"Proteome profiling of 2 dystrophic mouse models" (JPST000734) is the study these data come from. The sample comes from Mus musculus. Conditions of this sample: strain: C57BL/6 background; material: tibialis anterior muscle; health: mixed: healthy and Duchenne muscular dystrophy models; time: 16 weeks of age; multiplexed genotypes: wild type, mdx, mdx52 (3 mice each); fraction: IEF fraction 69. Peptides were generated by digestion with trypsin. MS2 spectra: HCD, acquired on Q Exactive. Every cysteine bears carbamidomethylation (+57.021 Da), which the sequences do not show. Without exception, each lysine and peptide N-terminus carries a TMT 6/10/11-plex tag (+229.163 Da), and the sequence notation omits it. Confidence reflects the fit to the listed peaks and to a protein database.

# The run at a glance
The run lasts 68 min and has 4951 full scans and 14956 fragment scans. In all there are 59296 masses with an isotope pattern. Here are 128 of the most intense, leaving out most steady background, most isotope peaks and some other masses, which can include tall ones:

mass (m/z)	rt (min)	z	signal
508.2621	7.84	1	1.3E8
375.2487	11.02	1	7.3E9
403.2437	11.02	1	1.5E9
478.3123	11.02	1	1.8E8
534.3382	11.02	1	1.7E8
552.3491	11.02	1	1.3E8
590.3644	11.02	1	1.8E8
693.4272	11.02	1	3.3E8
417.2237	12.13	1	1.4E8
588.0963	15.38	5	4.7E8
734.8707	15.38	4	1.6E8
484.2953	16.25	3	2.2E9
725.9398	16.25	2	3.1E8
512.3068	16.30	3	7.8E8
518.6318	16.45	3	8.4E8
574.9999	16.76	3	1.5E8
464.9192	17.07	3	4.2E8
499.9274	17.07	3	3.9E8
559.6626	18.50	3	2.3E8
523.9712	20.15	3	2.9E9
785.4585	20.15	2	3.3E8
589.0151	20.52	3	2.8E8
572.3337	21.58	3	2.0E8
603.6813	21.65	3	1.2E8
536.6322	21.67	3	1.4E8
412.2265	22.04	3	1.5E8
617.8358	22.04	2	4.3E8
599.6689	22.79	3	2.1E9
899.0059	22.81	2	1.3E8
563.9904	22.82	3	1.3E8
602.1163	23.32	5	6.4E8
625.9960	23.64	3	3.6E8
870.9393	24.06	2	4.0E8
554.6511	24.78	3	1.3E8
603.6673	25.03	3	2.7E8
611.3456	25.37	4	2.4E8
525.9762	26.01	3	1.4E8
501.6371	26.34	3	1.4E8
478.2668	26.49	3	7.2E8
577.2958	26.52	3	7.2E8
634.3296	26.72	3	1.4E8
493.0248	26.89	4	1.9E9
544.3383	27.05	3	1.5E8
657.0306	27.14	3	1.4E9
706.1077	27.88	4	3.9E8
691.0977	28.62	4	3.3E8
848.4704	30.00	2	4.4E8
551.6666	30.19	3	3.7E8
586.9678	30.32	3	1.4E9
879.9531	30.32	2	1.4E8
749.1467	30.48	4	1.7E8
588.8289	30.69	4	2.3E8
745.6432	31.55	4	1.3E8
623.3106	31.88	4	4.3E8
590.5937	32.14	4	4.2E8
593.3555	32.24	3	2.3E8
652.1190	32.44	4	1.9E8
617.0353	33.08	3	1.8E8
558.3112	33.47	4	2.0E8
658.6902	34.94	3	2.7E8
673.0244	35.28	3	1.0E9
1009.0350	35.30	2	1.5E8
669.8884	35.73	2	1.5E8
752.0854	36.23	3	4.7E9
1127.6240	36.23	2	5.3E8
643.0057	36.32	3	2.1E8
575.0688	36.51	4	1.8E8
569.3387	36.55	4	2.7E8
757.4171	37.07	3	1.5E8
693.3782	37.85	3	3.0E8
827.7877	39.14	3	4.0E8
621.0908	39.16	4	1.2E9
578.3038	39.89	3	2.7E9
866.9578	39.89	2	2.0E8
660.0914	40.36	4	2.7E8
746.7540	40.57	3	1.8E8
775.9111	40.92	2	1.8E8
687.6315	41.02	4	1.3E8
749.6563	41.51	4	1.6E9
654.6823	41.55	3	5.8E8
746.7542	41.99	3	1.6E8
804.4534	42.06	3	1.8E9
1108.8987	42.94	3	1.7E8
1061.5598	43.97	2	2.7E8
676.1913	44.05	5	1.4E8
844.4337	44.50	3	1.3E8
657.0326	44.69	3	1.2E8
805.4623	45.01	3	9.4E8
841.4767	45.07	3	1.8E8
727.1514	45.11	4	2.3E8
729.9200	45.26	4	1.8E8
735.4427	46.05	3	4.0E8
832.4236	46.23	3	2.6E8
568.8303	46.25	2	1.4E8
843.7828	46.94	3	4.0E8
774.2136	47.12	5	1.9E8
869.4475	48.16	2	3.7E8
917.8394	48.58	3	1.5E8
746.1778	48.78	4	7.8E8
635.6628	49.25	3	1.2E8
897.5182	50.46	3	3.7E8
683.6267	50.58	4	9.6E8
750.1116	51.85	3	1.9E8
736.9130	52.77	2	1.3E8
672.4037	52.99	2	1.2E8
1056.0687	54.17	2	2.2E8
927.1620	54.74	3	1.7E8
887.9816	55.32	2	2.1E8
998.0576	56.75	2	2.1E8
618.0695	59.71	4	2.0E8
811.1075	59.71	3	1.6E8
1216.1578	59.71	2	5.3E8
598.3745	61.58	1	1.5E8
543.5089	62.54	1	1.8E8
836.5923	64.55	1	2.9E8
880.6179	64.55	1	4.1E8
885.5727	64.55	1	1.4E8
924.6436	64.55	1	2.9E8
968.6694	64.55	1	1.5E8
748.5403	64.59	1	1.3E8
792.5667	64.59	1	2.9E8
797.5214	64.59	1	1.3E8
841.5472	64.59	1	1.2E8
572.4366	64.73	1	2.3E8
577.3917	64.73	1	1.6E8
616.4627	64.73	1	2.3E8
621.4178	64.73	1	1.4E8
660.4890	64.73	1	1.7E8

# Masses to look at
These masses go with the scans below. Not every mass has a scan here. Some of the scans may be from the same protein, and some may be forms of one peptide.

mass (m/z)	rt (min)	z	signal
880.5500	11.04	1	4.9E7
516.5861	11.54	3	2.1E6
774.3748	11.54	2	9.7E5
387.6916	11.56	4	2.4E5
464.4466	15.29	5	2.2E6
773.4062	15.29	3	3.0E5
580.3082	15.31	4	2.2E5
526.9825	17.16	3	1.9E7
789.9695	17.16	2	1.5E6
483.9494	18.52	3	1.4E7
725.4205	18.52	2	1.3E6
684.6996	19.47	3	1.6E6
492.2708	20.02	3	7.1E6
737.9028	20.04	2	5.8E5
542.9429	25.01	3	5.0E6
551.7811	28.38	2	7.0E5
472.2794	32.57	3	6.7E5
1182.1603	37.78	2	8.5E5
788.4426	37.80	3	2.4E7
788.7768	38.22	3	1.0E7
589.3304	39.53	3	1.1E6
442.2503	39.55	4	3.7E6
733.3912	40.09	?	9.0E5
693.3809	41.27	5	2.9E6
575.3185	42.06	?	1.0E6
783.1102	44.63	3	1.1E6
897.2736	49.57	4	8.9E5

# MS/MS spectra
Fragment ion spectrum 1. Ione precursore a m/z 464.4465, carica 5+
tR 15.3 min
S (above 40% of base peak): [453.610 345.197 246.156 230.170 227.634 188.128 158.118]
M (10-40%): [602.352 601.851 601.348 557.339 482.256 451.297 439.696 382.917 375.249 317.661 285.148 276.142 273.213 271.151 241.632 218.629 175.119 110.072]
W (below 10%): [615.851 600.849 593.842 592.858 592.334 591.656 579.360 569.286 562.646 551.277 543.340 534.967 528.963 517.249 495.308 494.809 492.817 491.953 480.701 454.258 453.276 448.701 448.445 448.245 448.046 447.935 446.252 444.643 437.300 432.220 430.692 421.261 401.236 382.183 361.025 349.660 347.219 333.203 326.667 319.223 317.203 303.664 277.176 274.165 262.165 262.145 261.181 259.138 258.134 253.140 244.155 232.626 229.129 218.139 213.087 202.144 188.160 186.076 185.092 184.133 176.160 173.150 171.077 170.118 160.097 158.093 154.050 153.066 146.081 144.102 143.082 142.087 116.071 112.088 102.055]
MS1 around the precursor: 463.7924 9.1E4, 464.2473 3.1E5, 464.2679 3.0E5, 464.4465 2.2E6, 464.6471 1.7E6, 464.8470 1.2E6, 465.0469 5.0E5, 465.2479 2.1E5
Suggested sequence: DHSM[Oxidation]EDPDKKGEAR (0.99)
Protein: (E3-independent) E2 ubiquitin-conjugating enzyme UBE2O (Ube2o, Q6ZPJ3)
Fragment annotation: {"Imm-E": 102.055, "Imm-H": 110.072, "Imm-R-17": 112.088, "y(1)-17": 158.093, "y(1)": 175.119, "DP-28 internal": 185.092, "DP internal": 213.087, "y(2)-17": 229.129, "intact tag": 230.170, "b(2)-18^2+": 232.626, "b(2)^2+": 241.632, "y(2)": 246.156, "b(3)-18^2+": 276.142, "b(3)^2+": 285.148, "a(1)": 317.203, "b(1)": 345.197, "b(4)-18^2+": 349.660, "y(6)^3+": 382.917, "y(7)^3+": 421.261, "y(4)": 432.220, "y(8)^3+": 453.610, "a(2)": 454.258, "b(6)^2+": 480.701, "b(2)": 482.256, "y(9)^3+": 491.953, "y(10)^3+": 534.967, "b(3)-18": 551.277, "b(3)": 569.286}

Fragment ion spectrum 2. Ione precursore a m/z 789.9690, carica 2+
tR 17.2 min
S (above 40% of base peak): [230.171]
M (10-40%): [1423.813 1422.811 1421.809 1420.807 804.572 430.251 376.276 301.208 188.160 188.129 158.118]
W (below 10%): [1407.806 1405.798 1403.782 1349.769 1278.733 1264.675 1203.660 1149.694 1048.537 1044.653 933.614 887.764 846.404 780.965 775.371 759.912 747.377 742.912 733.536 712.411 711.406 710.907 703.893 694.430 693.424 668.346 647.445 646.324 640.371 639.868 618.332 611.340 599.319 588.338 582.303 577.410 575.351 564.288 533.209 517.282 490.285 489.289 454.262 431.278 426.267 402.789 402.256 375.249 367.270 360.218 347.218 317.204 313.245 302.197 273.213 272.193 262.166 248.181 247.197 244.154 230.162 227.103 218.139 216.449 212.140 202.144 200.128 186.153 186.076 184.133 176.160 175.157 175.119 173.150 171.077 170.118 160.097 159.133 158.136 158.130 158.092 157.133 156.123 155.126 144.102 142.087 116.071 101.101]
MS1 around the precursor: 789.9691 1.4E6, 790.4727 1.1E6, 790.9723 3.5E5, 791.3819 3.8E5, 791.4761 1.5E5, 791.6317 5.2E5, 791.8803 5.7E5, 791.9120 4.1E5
Suggested sequence: AESEEAKK (0.99)
Protein: Alpha-1-antitrypsin 1-2 (Serpina1b, P22599) (or a close relative)
Fragment annotation: {"intact tag": 230.171, "a(1)": 273.213, "b(1)": 301.208, "y(1)": 376.276, "a(2)": 402.256, "b(2)": 430.251, "a(3)": 489.289, "b(3)": 517.282, "y(6)^2+": 575.351, "a(4)": 618.332, "y(7)^2+": 639.868, "y(7)^2+ 13C": 640.371, "b(4)": 646.324, "y(2)": 733.536, "a(5)": 747.377, "b(5)": 775.371, "precursor-18^2+": 780.965, "y(3)": 804.572, "b(6)": 846.404, "y(4)": 933.614, "y(5)-18": 1044.653, "y(6)": 1149.694, "b(7)": 1203.660, "y(7)": 1278.733}

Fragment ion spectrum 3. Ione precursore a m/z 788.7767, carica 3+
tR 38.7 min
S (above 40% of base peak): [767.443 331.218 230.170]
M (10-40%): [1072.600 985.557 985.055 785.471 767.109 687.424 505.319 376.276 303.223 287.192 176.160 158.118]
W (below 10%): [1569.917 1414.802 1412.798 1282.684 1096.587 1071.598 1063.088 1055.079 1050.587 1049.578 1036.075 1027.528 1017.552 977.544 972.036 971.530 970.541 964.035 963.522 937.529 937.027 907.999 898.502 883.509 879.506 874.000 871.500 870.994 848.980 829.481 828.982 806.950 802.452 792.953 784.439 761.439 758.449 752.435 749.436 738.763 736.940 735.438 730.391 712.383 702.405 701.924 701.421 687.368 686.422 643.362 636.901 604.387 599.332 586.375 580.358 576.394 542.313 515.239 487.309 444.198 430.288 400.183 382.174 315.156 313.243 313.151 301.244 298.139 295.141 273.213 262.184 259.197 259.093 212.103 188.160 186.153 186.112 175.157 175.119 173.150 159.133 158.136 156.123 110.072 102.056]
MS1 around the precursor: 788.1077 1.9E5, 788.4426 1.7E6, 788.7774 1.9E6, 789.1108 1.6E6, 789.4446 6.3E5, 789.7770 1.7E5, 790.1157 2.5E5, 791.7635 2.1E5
Suggested sequence: TPNTSPAELKDM[Oxidation]VEK via the M+1 peak (0.99)
Protein: Vitamin D-binding protein (Gc, P21614)
Fragment annotation: {"Imm-E": 102.056, "intact tag": 230.170, "PNT-18 internal": 295.141, "PAE internal": 298.139, "a(1)": 303.223, "PNT internal": 313.151, "b(1)": 331.218, "y(1)": 376.276, "PNTS internal": 400.183, "y(2)-18": 487.309, "y(2)": 505.319, "b(3)": 542.313, "y(3)-18": 586.375, "y(3)": 604.387, "b(4)": 643.362, "y(4)-64": 687.424, "b(5)-18": 712.383, "b(5)": 730.391, "b(10)^2+": 749.436, "precursor-64^3+": 767.109, "precursor-64^3+ 13C": 767.443, "y(5)-64": 802.452, "b(11)^2+": 806.950, "PAELKD internal": 883.509, "b(8)": 1027.528, "y(10)-64": 1569.917}

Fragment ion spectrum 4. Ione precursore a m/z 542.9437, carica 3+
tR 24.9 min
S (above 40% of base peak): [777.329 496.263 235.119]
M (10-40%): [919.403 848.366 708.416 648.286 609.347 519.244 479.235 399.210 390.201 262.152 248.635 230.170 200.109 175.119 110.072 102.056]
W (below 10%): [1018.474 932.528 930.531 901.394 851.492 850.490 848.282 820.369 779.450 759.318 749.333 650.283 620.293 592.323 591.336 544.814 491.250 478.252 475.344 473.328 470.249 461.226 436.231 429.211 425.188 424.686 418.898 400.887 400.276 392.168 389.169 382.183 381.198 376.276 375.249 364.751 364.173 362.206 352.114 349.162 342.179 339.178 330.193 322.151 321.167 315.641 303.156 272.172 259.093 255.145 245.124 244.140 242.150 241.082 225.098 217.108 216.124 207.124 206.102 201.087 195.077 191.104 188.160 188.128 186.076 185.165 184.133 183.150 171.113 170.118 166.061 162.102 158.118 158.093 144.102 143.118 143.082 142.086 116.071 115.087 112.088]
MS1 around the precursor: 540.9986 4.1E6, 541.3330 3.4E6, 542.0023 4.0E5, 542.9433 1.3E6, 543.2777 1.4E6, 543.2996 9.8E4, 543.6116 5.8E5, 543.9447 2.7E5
Suggested sequence: CEEEAAVLPHSR (0.99)
Protein: LIM and calponin homology domains 1 (Limch1, A0A571BG24)
Fragment annotation: {"Imm-E": 102.056, "Imm-H": 110.072, "Imm-R-17": 112.088, "AA-28 internal": 115.087, "AA internal": 143.082, "AV-28 internal": 143.118, "y(1)-17": 158.093, "AV internal": 171.113, "y(1)": 175.119, "y(3)-18^2+": 191.104, "y(3)^2+": 200.109, "EA internal": 201.087, "PH-28 internal": 207.124, "HS internal": 225.098, "intact tag": 230.170, "PH internal": 235.119, "EE-18 internal": 241.082, "AAV internal": 242.150, "y(2)-18": 244.140, "y(2)-17": 245.124, "y(4)^2+": 248.635, "EE internal": 259.093, "y(2)": 262.152, "PHS internal": 322.151, "a(1)": 362.206, "y(3)-18": 381.198, "y(3)-17": 382.183, "b(1)": 390.201, "y(3)": 399.210, "y(4)-18": 478.252, "y(4)-17": 479.235, "a(2)": 491.250, "y(4)": 496.263, "b(2)": 519.244, "y(5)-18": 591.336, "y(5)-17": 592.323, "y(5)": 609.347, "a(3)": 620.293, "b(3)": 648.286, "y(6)": 708.416, "a(4)": 749.333, "b(4)-18": 759.318, "b(4)": 777.329, "y(7)": 779.450, "a(5)": 820.369, "b(5)": 848.366, "y(8)": 850.490, "y(8) 13C": 851.492, "b(6)-18": 901.394, "b(6)": 919.403, "b(7)": 1018.474}

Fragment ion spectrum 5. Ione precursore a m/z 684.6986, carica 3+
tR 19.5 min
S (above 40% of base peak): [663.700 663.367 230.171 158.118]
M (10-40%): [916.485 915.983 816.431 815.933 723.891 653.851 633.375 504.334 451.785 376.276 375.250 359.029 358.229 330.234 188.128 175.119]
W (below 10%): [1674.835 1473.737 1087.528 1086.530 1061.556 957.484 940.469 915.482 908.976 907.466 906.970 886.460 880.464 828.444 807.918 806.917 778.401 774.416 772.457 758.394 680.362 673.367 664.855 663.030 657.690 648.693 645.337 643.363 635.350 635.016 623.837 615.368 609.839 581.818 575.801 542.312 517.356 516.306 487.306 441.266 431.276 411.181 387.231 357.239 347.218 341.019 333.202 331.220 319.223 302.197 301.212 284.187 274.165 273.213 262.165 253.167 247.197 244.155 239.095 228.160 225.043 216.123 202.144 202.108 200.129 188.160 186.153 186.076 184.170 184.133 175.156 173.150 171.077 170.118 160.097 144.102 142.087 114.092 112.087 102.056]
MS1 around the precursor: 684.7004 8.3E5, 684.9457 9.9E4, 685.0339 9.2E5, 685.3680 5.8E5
Suggested sequence: QM[Oxidation]TTQGEELREQK (0.99)
Protein: Golgin subfamily A member 4 (Golga4, Q91VW5)
Fragment annotation: {"Imm-E": 102.056, "Imm-R-17": 112.087, "intact tag": 230.171, "y(2)-17^2+": 244.155, "a(1)": 330.234, "b(1)": 358.229, "y(1)": 376.276, "b(2)-64": 441.266, "y(5)^2+": 451.785, "y(2)-17": 487.306, "y(2)": 504.334, "y(6)^2+": 516.306, "b(3)-64": 542.312, "y(3)-18": 615.368, "y(3)": 633.375, "b(4)-64": 643.363, "precursor-64^3+": 663.367, "precursor-64^3+ 13C": 663.700, "y(9)-17^2+": 664.855, "y(9)^2+": 673.367, "y(10)^2+": 723.891, "y(4)-17": 772.457, "y(11)^2+": 774.416, "b(6)-64": 828.444, "b(7)-64": 957.484, "b(8)-64": 1086.530, "b(8)-64 13C": 1087.528}

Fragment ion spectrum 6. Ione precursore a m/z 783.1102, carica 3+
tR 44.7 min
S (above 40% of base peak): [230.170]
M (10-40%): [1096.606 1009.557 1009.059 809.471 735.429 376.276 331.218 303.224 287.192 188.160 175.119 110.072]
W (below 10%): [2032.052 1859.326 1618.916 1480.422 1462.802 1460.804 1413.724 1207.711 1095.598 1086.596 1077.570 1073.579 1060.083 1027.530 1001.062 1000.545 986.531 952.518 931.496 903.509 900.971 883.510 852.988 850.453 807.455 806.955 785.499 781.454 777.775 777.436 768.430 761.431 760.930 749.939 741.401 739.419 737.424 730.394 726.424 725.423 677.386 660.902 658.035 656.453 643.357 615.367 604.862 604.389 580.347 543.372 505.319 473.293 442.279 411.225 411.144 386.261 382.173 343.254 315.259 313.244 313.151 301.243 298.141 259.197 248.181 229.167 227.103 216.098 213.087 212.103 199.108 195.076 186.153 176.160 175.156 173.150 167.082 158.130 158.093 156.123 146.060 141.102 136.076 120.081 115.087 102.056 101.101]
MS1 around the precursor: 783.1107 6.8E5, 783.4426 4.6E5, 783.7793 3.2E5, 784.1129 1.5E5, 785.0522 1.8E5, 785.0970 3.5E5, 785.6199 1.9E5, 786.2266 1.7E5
Suggested sequence: TPNTSPAELKDMVEK (0.99)
Protein: Vitamin D-binding protein (Gc, P21614)
Fragment annotation: {"Imm-E": 102.056, "intact tag": 230.170, "PAE internal": 298.141, "a(1)": 303.224, "PNT internal": 313.151, "b(1)": 331.218, "y(1)": 376.276, "PAEL internal": 411.225, "y(2)": 505.319, "y(3)": 604.389, "a(4)": 615.367, "b(4)": 643.357, "y(7)^2+": 660.902, "y(8)^2+": 725.423, "b(5)": 730.394, "y(4)": 735.429, "precursor-17^3+": 777.436, "precursor-17^3+ 13C": 777.775, "b(11)^2+": 806.955, "b(11)^2+ 13C": 807.455, "y(10)^2+": 809.471, "y(5)": 850.453, "y(11)^2+": 852.988, "PAELKD internal": 883.510, "y(12)^2+": 903.509, "b(14)^2+": 986.531, "y(14)-17^2+": 1000.545, "y(14)^2+": 1009.059, "y(14)^2+ 13C": 1009.557, "b(8)": 1027.530, "y(6)": 1207.711}

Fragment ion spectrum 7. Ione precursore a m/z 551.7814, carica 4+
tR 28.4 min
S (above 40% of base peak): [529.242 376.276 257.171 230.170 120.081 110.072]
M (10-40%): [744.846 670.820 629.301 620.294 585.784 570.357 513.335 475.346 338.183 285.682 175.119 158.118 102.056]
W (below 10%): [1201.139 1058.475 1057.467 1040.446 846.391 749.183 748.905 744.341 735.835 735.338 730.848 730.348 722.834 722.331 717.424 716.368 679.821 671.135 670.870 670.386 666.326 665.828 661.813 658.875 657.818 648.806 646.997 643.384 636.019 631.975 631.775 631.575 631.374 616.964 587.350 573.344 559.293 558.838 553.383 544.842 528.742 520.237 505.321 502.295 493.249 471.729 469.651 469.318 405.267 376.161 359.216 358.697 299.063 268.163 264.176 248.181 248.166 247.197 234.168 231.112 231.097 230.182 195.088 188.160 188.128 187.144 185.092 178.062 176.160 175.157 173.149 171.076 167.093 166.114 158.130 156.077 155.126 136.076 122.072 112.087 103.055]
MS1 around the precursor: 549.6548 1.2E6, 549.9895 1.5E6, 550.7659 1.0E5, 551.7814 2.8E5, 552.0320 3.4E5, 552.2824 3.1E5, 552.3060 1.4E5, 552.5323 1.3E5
Suggested sequence: ASRGDD[Dehydrated]EDISTEFGHK (0.65); or ASRGDDE[Dehydrated]DISTEFGHK (0.10); or ASRGD[Dehydrated]DEDISTEFGHK (0.05); or ASRGDDED[Dehydrated]ISTEFGHK (0.05)
The doubt is over which residue is modified.
Protein: Histidine rich calcium binding protein (Hrc, G5E8J6)
Fragment annotation, taking the likeliest candidate: {"Imm-E": 102.056, "Imm-H": 110.072, "Imm-R-17": 112.087, "Imm-F": 120.081, "GH-28 internal": 167.093, "GH internal": 195.088, "intact tag": 230.170, "TE internal": 231.097, "y(2)^2+": 257.171, "y(3)^2+": 285.682, "b(5)^2+": 358.697, "y(4)^2+": 359.216, "y(1)": 376.276, "b(7)^2+": 471.729, "y(2)": 513.335, "b(8)-18^2+": 520.237, "b(8)^2+": 529.242, "y(3)": 570.357, "b(9)^2+": 585.784, "b(10)-18^2+": 620.294, "b(10)^2+": 629.301, "b(11)-18^2+": 670.820, "b(11)^2+": 679.821, "y(4)": 717.424, "b(12)-18^2+": 735.338, "b(12)-17^2+": 735.835, "b(12)^2+": 744.341, "b(12)^2+ 13C": 744.846, "b(14)^2+": 846.391, "b(8)-17": 1040.446, "b(8)": 1057.467, "b(8) 13C": 1058.475}

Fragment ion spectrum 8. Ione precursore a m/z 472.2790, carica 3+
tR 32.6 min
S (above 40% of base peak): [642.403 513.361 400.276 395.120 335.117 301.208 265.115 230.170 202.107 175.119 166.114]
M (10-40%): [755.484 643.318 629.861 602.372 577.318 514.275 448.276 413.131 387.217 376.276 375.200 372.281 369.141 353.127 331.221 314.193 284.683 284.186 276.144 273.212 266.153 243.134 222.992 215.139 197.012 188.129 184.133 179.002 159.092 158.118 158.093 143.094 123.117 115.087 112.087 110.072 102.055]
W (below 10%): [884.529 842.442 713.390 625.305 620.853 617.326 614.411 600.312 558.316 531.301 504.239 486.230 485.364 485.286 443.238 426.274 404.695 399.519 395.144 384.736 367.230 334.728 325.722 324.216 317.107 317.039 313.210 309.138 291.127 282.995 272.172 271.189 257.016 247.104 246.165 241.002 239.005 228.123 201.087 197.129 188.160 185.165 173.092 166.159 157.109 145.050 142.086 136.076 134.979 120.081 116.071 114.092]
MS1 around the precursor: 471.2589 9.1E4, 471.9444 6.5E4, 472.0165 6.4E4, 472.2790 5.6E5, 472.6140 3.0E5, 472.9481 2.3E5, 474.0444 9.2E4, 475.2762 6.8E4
Suggested sequence: AVLELEAERR (0.99)
Protein: Helicase-like transcription factor (Hltf, Q6PCN7)
Fragment annotation: {"Imm-E": 102.055, "Imm-R-17": 112.087, "y(1)-18": 157.109, "y(1)-17": 158.093, "y(2)^2+": 166.114, "y(1)": 175.119, "intact tag": 230.170, "y(4)^2+": 266.153, "a(1)": 273.212, "b(1)": 301.208, "y(2)-18": 313.210, "y(2)-17": 314.193, "y(2)": 331.221, "a(2)": 372.281, "y(6)^2+": 387.217, "b(2)": 400.276, "y(3)-17": 443.238, "a(3)": 485.364, "EAER internal": 486.230, "b(3)": 513.361, "y(4)-17": 514.275, "y(4)": 531.301, "a(4)": 614.411, "b(9)^2+": 620.853, "b(4)": 642.403, "y(5)-17": 643.318, "b(5)": 755.484, "b(6)": 884.529}

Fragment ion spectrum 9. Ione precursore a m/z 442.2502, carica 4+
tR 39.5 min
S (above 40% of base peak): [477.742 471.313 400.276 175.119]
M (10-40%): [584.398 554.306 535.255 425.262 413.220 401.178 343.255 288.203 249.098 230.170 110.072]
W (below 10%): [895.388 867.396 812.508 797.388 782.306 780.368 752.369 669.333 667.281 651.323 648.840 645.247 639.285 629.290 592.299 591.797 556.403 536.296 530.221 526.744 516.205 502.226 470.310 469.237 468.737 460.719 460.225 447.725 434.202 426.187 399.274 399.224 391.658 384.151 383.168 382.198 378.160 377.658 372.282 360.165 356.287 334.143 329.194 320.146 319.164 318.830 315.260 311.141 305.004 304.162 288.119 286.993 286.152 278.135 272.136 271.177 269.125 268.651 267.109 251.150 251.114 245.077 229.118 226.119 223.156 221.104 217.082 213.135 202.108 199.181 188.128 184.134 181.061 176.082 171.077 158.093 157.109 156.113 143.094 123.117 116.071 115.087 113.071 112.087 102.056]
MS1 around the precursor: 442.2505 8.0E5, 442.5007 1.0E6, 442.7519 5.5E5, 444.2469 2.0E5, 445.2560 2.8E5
Suggested sequence: LGALLDERDEHLR (0.99)
Protein: Golgin subfamily A member 4 (Golga4, Q91VW5)
Fragment annotation: {"Imm-E": 102.056, "Imm-H": 110.072, "Imm-R-17": 112.087, "y(1)-18": 157.109, "y(1)-17": 158.093, "y(1)": 175.119, "y(3)^2+": 213.135, "DE-28 internal": 217.082, "HL-28 internal": 223.156, "LD internal": 229.118, "intact tag": 230.170, "DE internal": 245.077, "EH-18 internal": 249.098, "HL internal": 251.150, "EH internal": 267.109, "y(4)-18^2+": 268.651, "y(2)-17": 271.177, "RD internal": 272.136, "ER internal": 286.152, "y(2)": 288.203, "a(1)": 315.260, "y(7)^3+": 318.830, "y(7)^3+ 13C": 319.164, "b(1)": 343.255, "a(2)": 372.282, "DER-18 internal": 383.168, "b(2)": 400.276, "DER internal": 401.178, "y(6)^2+": 413.220, "y(3)": 425.262, "y(7)-18^2+": 468.737, "y(7)-18^2+ 13C": 469.237, "b(3)": 471.313, "y(7)^2+": 477.742, "DERD internal": 516.205, "y(8)-17^2+": 526.744, "ERDE internal": 530.221, "y(8)^2+": 535.255, "y(4)-18": 536.296, "y(4)": 554.306, "a(4)": 556.403, "b(4)": 584.398, "y(9)^2+": 591.797, "y(9)^2+ 13C": 592.299, "y(5)-18": 651.323, "y(5)": 669.333, "b(6)": 812.508}

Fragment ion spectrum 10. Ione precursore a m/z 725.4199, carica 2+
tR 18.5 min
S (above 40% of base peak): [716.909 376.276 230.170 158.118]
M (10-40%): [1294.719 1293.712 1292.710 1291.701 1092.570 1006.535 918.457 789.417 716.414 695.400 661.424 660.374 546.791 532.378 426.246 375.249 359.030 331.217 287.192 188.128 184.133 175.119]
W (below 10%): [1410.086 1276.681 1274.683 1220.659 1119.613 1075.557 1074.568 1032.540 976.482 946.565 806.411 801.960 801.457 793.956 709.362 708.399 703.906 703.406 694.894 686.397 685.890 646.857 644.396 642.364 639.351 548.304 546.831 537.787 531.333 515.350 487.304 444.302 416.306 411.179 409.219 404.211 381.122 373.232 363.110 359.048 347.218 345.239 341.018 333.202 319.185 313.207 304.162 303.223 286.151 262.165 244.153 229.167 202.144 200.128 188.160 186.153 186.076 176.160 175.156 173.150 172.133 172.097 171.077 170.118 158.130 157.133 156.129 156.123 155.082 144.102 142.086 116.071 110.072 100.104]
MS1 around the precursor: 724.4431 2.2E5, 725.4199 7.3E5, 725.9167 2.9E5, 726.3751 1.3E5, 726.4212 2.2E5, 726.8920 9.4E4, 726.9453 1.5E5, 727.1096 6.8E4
Suggested sequence: TISEEERK (0.50); or TLSEEERK (0.50)
Leucine and isoleucine cannot be told apart here.
Protein: Myosin light chain kinase, smooth muscle (Mylk, Q6PDN3) (or a close relative)
Fragment annotation, taking the likeliest candidate: {"intact tag": 230.170, "a(1)": 303.223, "b(1)": 331.217, "y(1)": 376.276, "a(2)": 416.306, "b(2)": 444.302, "y(2)-17": 515.350, "b(3)": 531.333, "y(2)": 532.378, "b(7)^2+": 537.787, "b(4)-18": 642.364, "y(3)-17": 644.396, "b(4)": 660.374, "y(3)": 661.424, "precursor-18^2+": 716.414, "precursor-17^2+": 716.909, "b(5)": 789.417, "b(6)": 918.457, "y(6)": 1006.535, "b(7)": 1074.568, "y(7)": 1119.613}

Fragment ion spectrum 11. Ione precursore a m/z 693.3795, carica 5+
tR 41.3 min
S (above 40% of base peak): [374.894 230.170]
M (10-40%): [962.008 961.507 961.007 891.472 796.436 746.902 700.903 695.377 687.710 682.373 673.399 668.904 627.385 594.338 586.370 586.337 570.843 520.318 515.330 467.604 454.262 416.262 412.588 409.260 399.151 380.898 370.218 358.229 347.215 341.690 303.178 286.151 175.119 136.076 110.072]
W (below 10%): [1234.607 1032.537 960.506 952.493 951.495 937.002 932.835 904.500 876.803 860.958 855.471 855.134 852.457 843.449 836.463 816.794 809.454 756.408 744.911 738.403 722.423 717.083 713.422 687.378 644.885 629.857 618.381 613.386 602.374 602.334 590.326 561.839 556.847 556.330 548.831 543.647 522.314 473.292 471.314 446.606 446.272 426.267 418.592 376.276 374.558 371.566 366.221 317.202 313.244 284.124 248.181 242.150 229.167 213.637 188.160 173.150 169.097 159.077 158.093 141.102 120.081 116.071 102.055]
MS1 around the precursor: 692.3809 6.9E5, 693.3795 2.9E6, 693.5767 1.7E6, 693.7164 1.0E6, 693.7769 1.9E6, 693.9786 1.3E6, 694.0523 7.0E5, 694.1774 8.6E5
Suggested sequence: SHIDKTLM[Oxidation]LNEDKPADDYSAVLQR (0.99)
Protein: Sarcalumenin (Srl, Q7TQ48)
Fragment annotation: {"Imm-E": 102.055, "Imm-H": 110.072, "Imm-Y": 136.076, "PA-28 internal": 141.102, "y(1)-17": 158.093, "SA internal": 159.077, "PA internal": 169.097, "y(1)": 175.119, "intact tag": 230.170, "LQ internal": 242.150, "PAD internal": 284.124, "y(2)-17": 286.151, "y(2)": 303.178, "b(1)": 317.202, "b(4)^2+": 341.690, "b(5)^3+": 347.215, "b(6)^3+": 380.898, "PADD internal": 399.151, "y(3)": 416.262, "b(7)^3+": 418.592, "a(2)": 426.267, "b(2)": 454.262, "b(8)^3+": 467.604, "DK internal": 473.292, "y(4)": 515.330, "b(5)^2+": 520.318, "b(6)-18^2+": 561.839, "b(6)^2+": 570.843, "y(5)": 586.370, "EDK internal": 602.334, "b(7)-18^2+": 618.381, "b(7)^2+": 627.385, "y(6)": 673.399, "b(4)": 682.373, "b(8)^2+": 700.903, "y(12)^2+": 796.436, "y(7)": 836.463, "y(8)": 951.495, "y(8) 13C": 952.493, "y(11)": 1234.607}

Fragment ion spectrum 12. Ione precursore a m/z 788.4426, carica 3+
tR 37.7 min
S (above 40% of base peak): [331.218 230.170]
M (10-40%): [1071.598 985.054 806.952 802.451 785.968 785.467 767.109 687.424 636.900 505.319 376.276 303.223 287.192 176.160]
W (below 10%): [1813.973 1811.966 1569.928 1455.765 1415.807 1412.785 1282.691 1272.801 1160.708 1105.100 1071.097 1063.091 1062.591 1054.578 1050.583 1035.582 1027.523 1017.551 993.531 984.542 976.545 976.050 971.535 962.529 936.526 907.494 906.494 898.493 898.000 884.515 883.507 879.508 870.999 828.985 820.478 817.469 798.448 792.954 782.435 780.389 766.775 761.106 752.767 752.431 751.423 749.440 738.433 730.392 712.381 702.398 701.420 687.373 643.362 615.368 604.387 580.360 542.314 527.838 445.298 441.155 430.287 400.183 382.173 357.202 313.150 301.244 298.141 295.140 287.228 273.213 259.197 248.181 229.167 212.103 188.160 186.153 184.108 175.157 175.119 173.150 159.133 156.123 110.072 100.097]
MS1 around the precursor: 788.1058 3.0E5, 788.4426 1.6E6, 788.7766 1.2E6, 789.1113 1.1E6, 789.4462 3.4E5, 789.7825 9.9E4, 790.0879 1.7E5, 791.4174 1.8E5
Against scan 6, this peptide measures about 16.00 Da heavier. Shared peaks include scan 6's b(1), b(4), b(5), b(8), b(11)^2+, y(1), y(2) and y(3). Moved by the same mass, divided by the ion's charge: that scan's y(4) to 751.423, y(10)^2+ to 817.469.
Suggested sequence: TPNTSPAELKDM[Oxidation]VEK (0.99)
Protein: Vitamin D-binding protein (Gc, P21614)
Fragment annotation: {"intact tag": 230.170, "PNT-18 internal": 295.140, "PAE internal": 298.141, "a(1)": 303.223, "PNT internal": 313.150, "b(1)": 331.218, "y(1)": 376.276, "PNTS internal": 400.183, "y(2)": 505.319, "b(3)": 542.314, "y(3)": 604.387, "a(4)": 615.368, "b(4)": 643.362, "y(4)-64": 687.424, "a(5)": 702.398, "b(5)-18": 712.381, "b(5)": 730.392, "b(10)^2+": 749.440, "y(4)": 751.423, "precursor-64^3+": 767.109, "precursor-18^3+": 782.435, "y(10)-64^2+": 785.467, "y(10)-64^2+ 13C": 785.968, "y(5)-64": 802.451, "b(11)^2+": 806.952, "y(10)^2+": 817.469, "PAELKD internal": 883.507, "b(7)": 898.493, "b(8)": 1027.523, "y(7)-64": 1272.801, "y(10)-64": 1569.928}

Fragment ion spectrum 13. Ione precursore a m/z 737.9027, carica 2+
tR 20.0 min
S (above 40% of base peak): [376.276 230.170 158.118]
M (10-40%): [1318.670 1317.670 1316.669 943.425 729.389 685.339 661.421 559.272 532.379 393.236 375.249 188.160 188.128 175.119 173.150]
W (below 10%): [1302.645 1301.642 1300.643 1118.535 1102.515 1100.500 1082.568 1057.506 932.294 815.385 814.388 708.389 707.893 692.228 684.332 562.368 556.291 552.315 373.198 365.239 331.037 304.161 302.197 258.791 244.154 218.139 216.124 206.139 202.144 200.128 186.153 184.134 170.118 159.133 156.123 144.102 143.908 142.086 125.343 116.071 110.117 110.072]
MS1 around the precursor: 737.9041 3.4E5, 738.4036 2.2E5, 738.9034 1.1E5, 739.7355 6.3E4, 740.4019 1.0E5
Suggested sequence: YYEEERK (0.99)
Protein: LIM and calponin homology domains 1 (Limch1, A0A571BG24)
Fragment annotation: {"intact tag": 230.170, "a(1)": 365.239, "y(1)": 376.276, "b(1)": 393.236, "y(2)": 532.379, "b(2)": 556.291, "y(3)": 661.421, "b(3)": 685.339, "precursor-17^2+": 729.389, "b(4)": 814.388, "b(4) 13C": 815.385, "b(5)": 943.425, "y(6)": 1082.568}

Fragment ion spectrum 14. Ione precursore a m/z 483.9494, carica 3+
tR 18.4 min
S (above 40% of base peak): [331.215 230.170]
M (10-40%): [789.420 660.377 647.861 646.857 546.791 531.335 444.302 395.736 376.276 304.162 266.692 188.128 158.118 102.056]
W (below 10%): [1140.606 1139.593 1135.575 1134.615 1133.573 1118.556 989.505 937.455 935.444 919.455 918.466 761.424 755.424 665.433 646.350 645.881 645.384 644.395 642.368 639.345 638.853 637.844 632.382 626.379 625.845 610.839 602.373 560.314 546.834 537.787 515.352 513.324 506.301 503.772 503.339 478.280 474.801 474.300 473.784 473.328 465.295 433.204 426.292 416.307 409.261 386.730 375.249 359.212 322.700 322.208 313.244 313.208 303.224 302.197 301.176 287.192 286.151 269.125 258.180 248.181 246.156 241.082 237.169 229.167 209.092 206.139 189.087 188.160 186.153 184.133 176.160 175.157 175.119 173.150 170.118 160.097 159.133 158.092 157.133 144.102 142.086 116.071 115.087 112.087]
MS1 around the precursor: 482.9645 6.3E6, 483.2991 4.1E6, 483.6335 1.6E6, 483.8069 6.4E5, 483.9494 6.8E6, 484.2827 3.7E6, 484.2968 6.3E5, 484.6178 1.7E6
Suggested sequence: TISEEERK (0.50); or TLSEEERK (0.50)
Leucine and isoleucine cannot be told apart here.
Protein: Myosin light chain kinase, smooth muscle (Mylk, Q6PDN3) (or a close relative)
Fragment annotation, taking the likeliest candidate: {"Imm-E": 102.056, "Imm-R-17": 112.087, "intact tag": 230.170, "y(2)-17^2+": 258.180, "y(2)^2+": 266.692, "a(1)": 303.224, "y(3)-18^2+": 322.208, "y(3)-17^2+": 322.700, "b(1)": 331.215, "y(1)": 376.276, "y(4)-18^2+": 386.730, "y(4)^2+": 395.736, "a(2)": 416.307, "b(2)-18": 426.292, "b(2)": 444.302, "a(3)": 503.339, "y(6)^2+": 503.772, "b(3)-18": 513.324, "y(2)-17": 515.352, "b(3)": 531.335, "b(7)^2+": 537.787, "y(7)^2+": 560.314, "a(4)": 632.382, "b(4)-18": 642.368, "y(3)-17": 644.395, "b(4)": 660.377, "a(5)": 761.424, "b(5)": 789.420, "b(6)": 918.466, "y(6)-17": 989.505}

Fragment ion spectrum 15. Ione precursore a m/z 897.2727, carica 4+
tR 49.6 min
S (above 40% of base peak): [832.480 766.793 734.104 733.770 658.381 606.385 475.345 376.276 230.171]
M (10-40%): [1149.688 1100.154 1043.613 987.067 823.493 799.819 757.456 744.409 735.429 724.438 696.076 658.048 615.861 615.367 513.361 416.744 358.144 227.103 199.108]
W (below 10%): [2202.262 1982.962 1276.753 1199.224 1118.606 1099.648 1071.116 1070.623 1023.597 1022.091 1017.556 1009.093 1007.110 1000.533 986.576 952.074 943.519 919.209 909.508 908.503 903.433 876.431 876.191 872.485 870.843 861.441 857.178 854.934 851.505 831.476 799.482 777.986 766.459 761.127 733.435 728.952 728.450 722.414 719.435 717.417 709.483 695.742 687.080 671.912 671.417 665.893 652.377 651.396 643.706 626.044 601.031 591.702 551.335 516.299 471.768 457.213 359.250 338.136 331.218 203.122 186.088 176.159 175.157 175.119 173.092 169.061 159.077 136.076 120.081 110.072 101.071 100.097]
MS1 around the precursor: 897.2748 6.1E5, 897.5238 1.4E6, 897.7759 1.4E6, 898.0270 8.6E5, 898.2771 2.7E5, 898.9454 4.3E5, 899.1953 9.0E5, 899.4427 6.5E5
Suggested sequence: TANLDKEVNKGDILVVATGQPEMVK (0.99)
Protein: C-1-tetrahydrofolate synthase, cytoplasmic (Mthfd1, Q922D8)
Fragment annotation: {"Imm-Q": 101.071, "TG internal": 159.077, "AT internal": 173.092, "AN internal": 186.088, "PE-28 internal": 199.108, "PE internal": 227.103, "intact tag": 230.171, "b(1)": 331.218, "PEM internal": 358.144, "y(1)-17": 359.250, "y(1)": 376.276, "y(5)^2+": 416.744, "PEMV internal": 457.213, "y(6)-18^2+": 471.768, "y(2)": 475.345, "b(3)": 516.299, "b(6)^2+": 551.335, "b(10)^3+": 601.031, "y(3)": 606.385, "b(7)^2+": 615.861, "b(12)^3+": 658.381, "b(13)^3+": 696.076, "y(4)-18": 717.417, "b(9)^2+": 722.414, "b(14)^3+": 733.770, "b(14)^3+ 13C": 734.104, "y(4)": 735.429, "b(5)": 744.409, "b(15)^3+": 766.793, "b(16)^3+": 799.819, "b(17)^3+": 823.493, "y(5)": 832.480, "b(18)^3+": 857.178, "b(19)^3+": 876.191, "y(6)-17": 943.519, "y(21)^3+": 986.576, "b(12)^2+": 987.067, "y(7)-17": 1000.533, "y(7)": 1017.556, "b(13)^2+": 1043.613, "b(14)^2+": 1100.154, "y(8)": 1118.606, "b(15)^2+": 1149.688, "b(16)^2+": 1199.224, "b(18)-17^2+": 1276.753}

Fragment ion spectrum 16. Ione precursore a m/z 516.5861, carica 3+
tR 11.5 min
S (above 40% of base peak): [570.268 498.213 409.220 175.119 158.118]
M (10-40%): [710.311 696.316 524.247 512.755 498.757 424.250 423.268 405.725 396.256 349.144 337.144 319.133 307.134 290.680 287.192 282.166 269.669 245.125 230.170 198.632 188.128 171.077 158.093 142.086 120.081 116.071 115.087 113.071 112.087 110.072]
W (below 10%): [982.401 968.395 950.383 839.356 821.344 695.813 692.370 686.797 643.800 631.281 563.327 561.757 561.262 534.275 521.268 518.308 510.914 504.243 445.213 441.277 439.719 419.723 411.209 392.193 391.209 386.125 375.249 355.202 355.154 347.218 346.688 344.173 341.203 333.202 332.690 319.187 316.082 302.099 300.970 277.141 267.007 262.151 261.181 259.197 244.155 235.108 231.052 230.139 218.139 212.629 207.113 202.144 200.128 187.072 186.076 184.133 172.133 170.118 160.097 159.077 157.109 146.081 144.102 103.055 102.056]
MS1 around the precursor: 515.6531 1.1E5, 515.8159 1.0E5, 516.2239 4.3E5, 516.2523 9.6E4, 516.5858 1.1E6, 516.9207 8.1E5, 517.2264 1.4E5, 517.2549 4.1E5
Suggested sequence: GHREEGEDFSR (0.99)
Protein: Histidine rich calcium binding protein (Hrc, G5E8J6)
Fragment annotation: {"Imm-E": 102.056, "Imm-H": 110.072, "Imm-R-17": 112.087, "Imm-F": 120.081, "y(1)-18": 157.109, "y(1)-17": 158.093, "EG-28 internal": 159.077, "y(1)": 175.119, "EG internal": 187.072, "FS-28 internal": 207.113, "b(2)^2+": 212.629, "intact tag": 230.170, "FS internal": 235.108, "y(2)-17": 245.125, "a(1)": 259.197, "y(2)": 262.151, "b(3)-17^2+": 282.166, "b(1)": 287.192, "b(3)^2+": 290.680, "GED internal": 302.099, "b(4)-17^2+": 346.688, "b(4)^2+": 355.202, "y(3)-18": 391.209, "y(3)-17": 392.193, "a(2)": 396.256, "y(3)": 409.220, "b(5)-17^2+": 411.209, "b(5)^2+": 419.723, "b(2)": 424.250, "b(6)-17^2+": 439.719, "b(7)-17^2+": 504.243, "precursor-17^3+": 510.914, "b(7)^2+": 512.755, "y(4)": 524.247, "b(8)-18^2+": 561.262, "b(8)-17^2+": 561.757, "b(3)-17": 563.327, "b(8)^2+": 570.268, "y(10)^2+": 631.281, "b(9)^2+": 643.800, "b(4)-17": 692.370, "y(6)": 710.311, "y(7)-18": 821.344, "y(7)": 839.356, "y(8)-18": 950.383, "y(8)": 968.395}

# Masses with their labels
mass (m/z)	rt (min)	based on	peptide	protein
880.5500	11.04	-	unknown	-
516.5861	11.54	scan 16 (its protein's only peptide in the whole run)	GHREEGEDFSR	Hrc (rests on one peptide)
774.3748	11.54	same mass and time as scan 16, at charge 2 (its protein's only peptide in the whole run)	GHREEGEDFSR	Hrc (rests on one peptide)
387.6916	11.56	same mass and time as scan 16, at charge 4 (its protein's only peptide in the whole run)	GHREEGEDFSR	Hrc (rests on one peptide)
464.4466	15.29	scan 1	DHSM[Oxidation]EDPDKKGEAR	Ube2o
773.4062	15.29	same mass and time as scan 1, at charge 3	DHSM[Oxidation]EDPDKKGEAR	Ube2o
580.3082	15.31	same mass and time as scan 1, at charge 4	DHSM[Oxidation]EDPDKKGEAR	Ube2o
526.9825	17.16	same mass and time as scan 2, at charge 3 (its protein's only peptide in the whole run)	AESEEAKK	Serpina1b (or a close relative) (rests on one peptide)
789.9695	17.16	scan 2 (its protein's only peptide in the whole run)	AESEEAKK	Serpina1b (or a close relative) (rests on one peptide)
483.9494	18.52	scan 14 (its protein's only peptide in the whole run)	TISEEERK (I or L uncertain)	Mylk (or a close relative) (rests on one peptide)
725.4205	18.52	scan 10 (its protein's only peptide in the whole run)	TISEEERK (I or L uncertain)	Mylk (or a close relative) (rests on one peptide)
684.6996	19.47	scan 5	QM[Oxidation]TTQGEELREQK	Golga4
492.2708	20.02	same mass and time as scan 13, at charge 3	YYEEERK	Limch1
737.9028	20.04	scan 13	YYEEERK	Limch1
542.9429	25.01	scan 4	CEEEAAVLPHSR	Limch1
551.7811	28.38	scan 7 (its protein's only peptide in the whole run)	ASRGDD[Dehydrated]EDISTEFGHK (site uncertain)	Hrc (rests on one peptide)
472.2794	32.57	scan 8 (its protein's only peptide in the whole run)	AVLELEAERR	Hltf (rests on one peptide)
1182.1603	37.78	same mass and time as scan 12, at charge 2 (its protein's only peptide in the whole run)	TPNTSPAELKDM[Oxidation]VEK	Gc (rests on one peptide)
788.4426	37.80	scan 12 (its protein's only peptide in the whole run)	TPNTSPAELKDM[Oxidation]VEK	Gc (rests on one peptide)
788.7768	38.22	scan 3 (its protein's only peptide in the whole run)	TPNTSPAELKDM[Oxidation]VEK via the M+1 peak	Gc (rests on one peptide)
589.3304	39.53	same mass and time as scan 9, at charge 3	LGALLDERDEHLR	Golga4
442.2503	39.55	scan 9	LGALLDERDEHLR	Golga4
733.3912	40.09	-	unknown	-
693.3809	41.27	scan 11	SHIDKTLM[Oxidation]LNEDKPADDYSAVLQR	Srl
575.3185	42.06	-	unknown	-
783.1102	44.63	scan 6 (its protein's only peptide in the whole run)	TPNTSPAELKDMVEK	Gc (rests on one peptide)
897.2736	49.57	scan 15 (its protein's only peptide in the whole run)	TANLDKEVNKGDILVVATGQPEMVK	Mthfd1 (rests on one peptide)

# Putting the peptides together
- Scans 4 and 13: 2 peptides of LIM and calponin homology domains 1 (Limch1, A0A571BG24). These scans cover residues 787-798 and 1271-1277 of its 1511 residues.
- Scans 5 and 9: 2 peptides of Golgin subfamily A member 4 (Golga4, Q91VW5). These scans cover residues 413-425 and 781-793 of its 2238 residues.
- Scans 7 and 16: 2 peptides of Histidine rich calcium binding protein (Hrc, G5E8J6). These scans cover residues 72-82 and 465-480 of its 738 residues.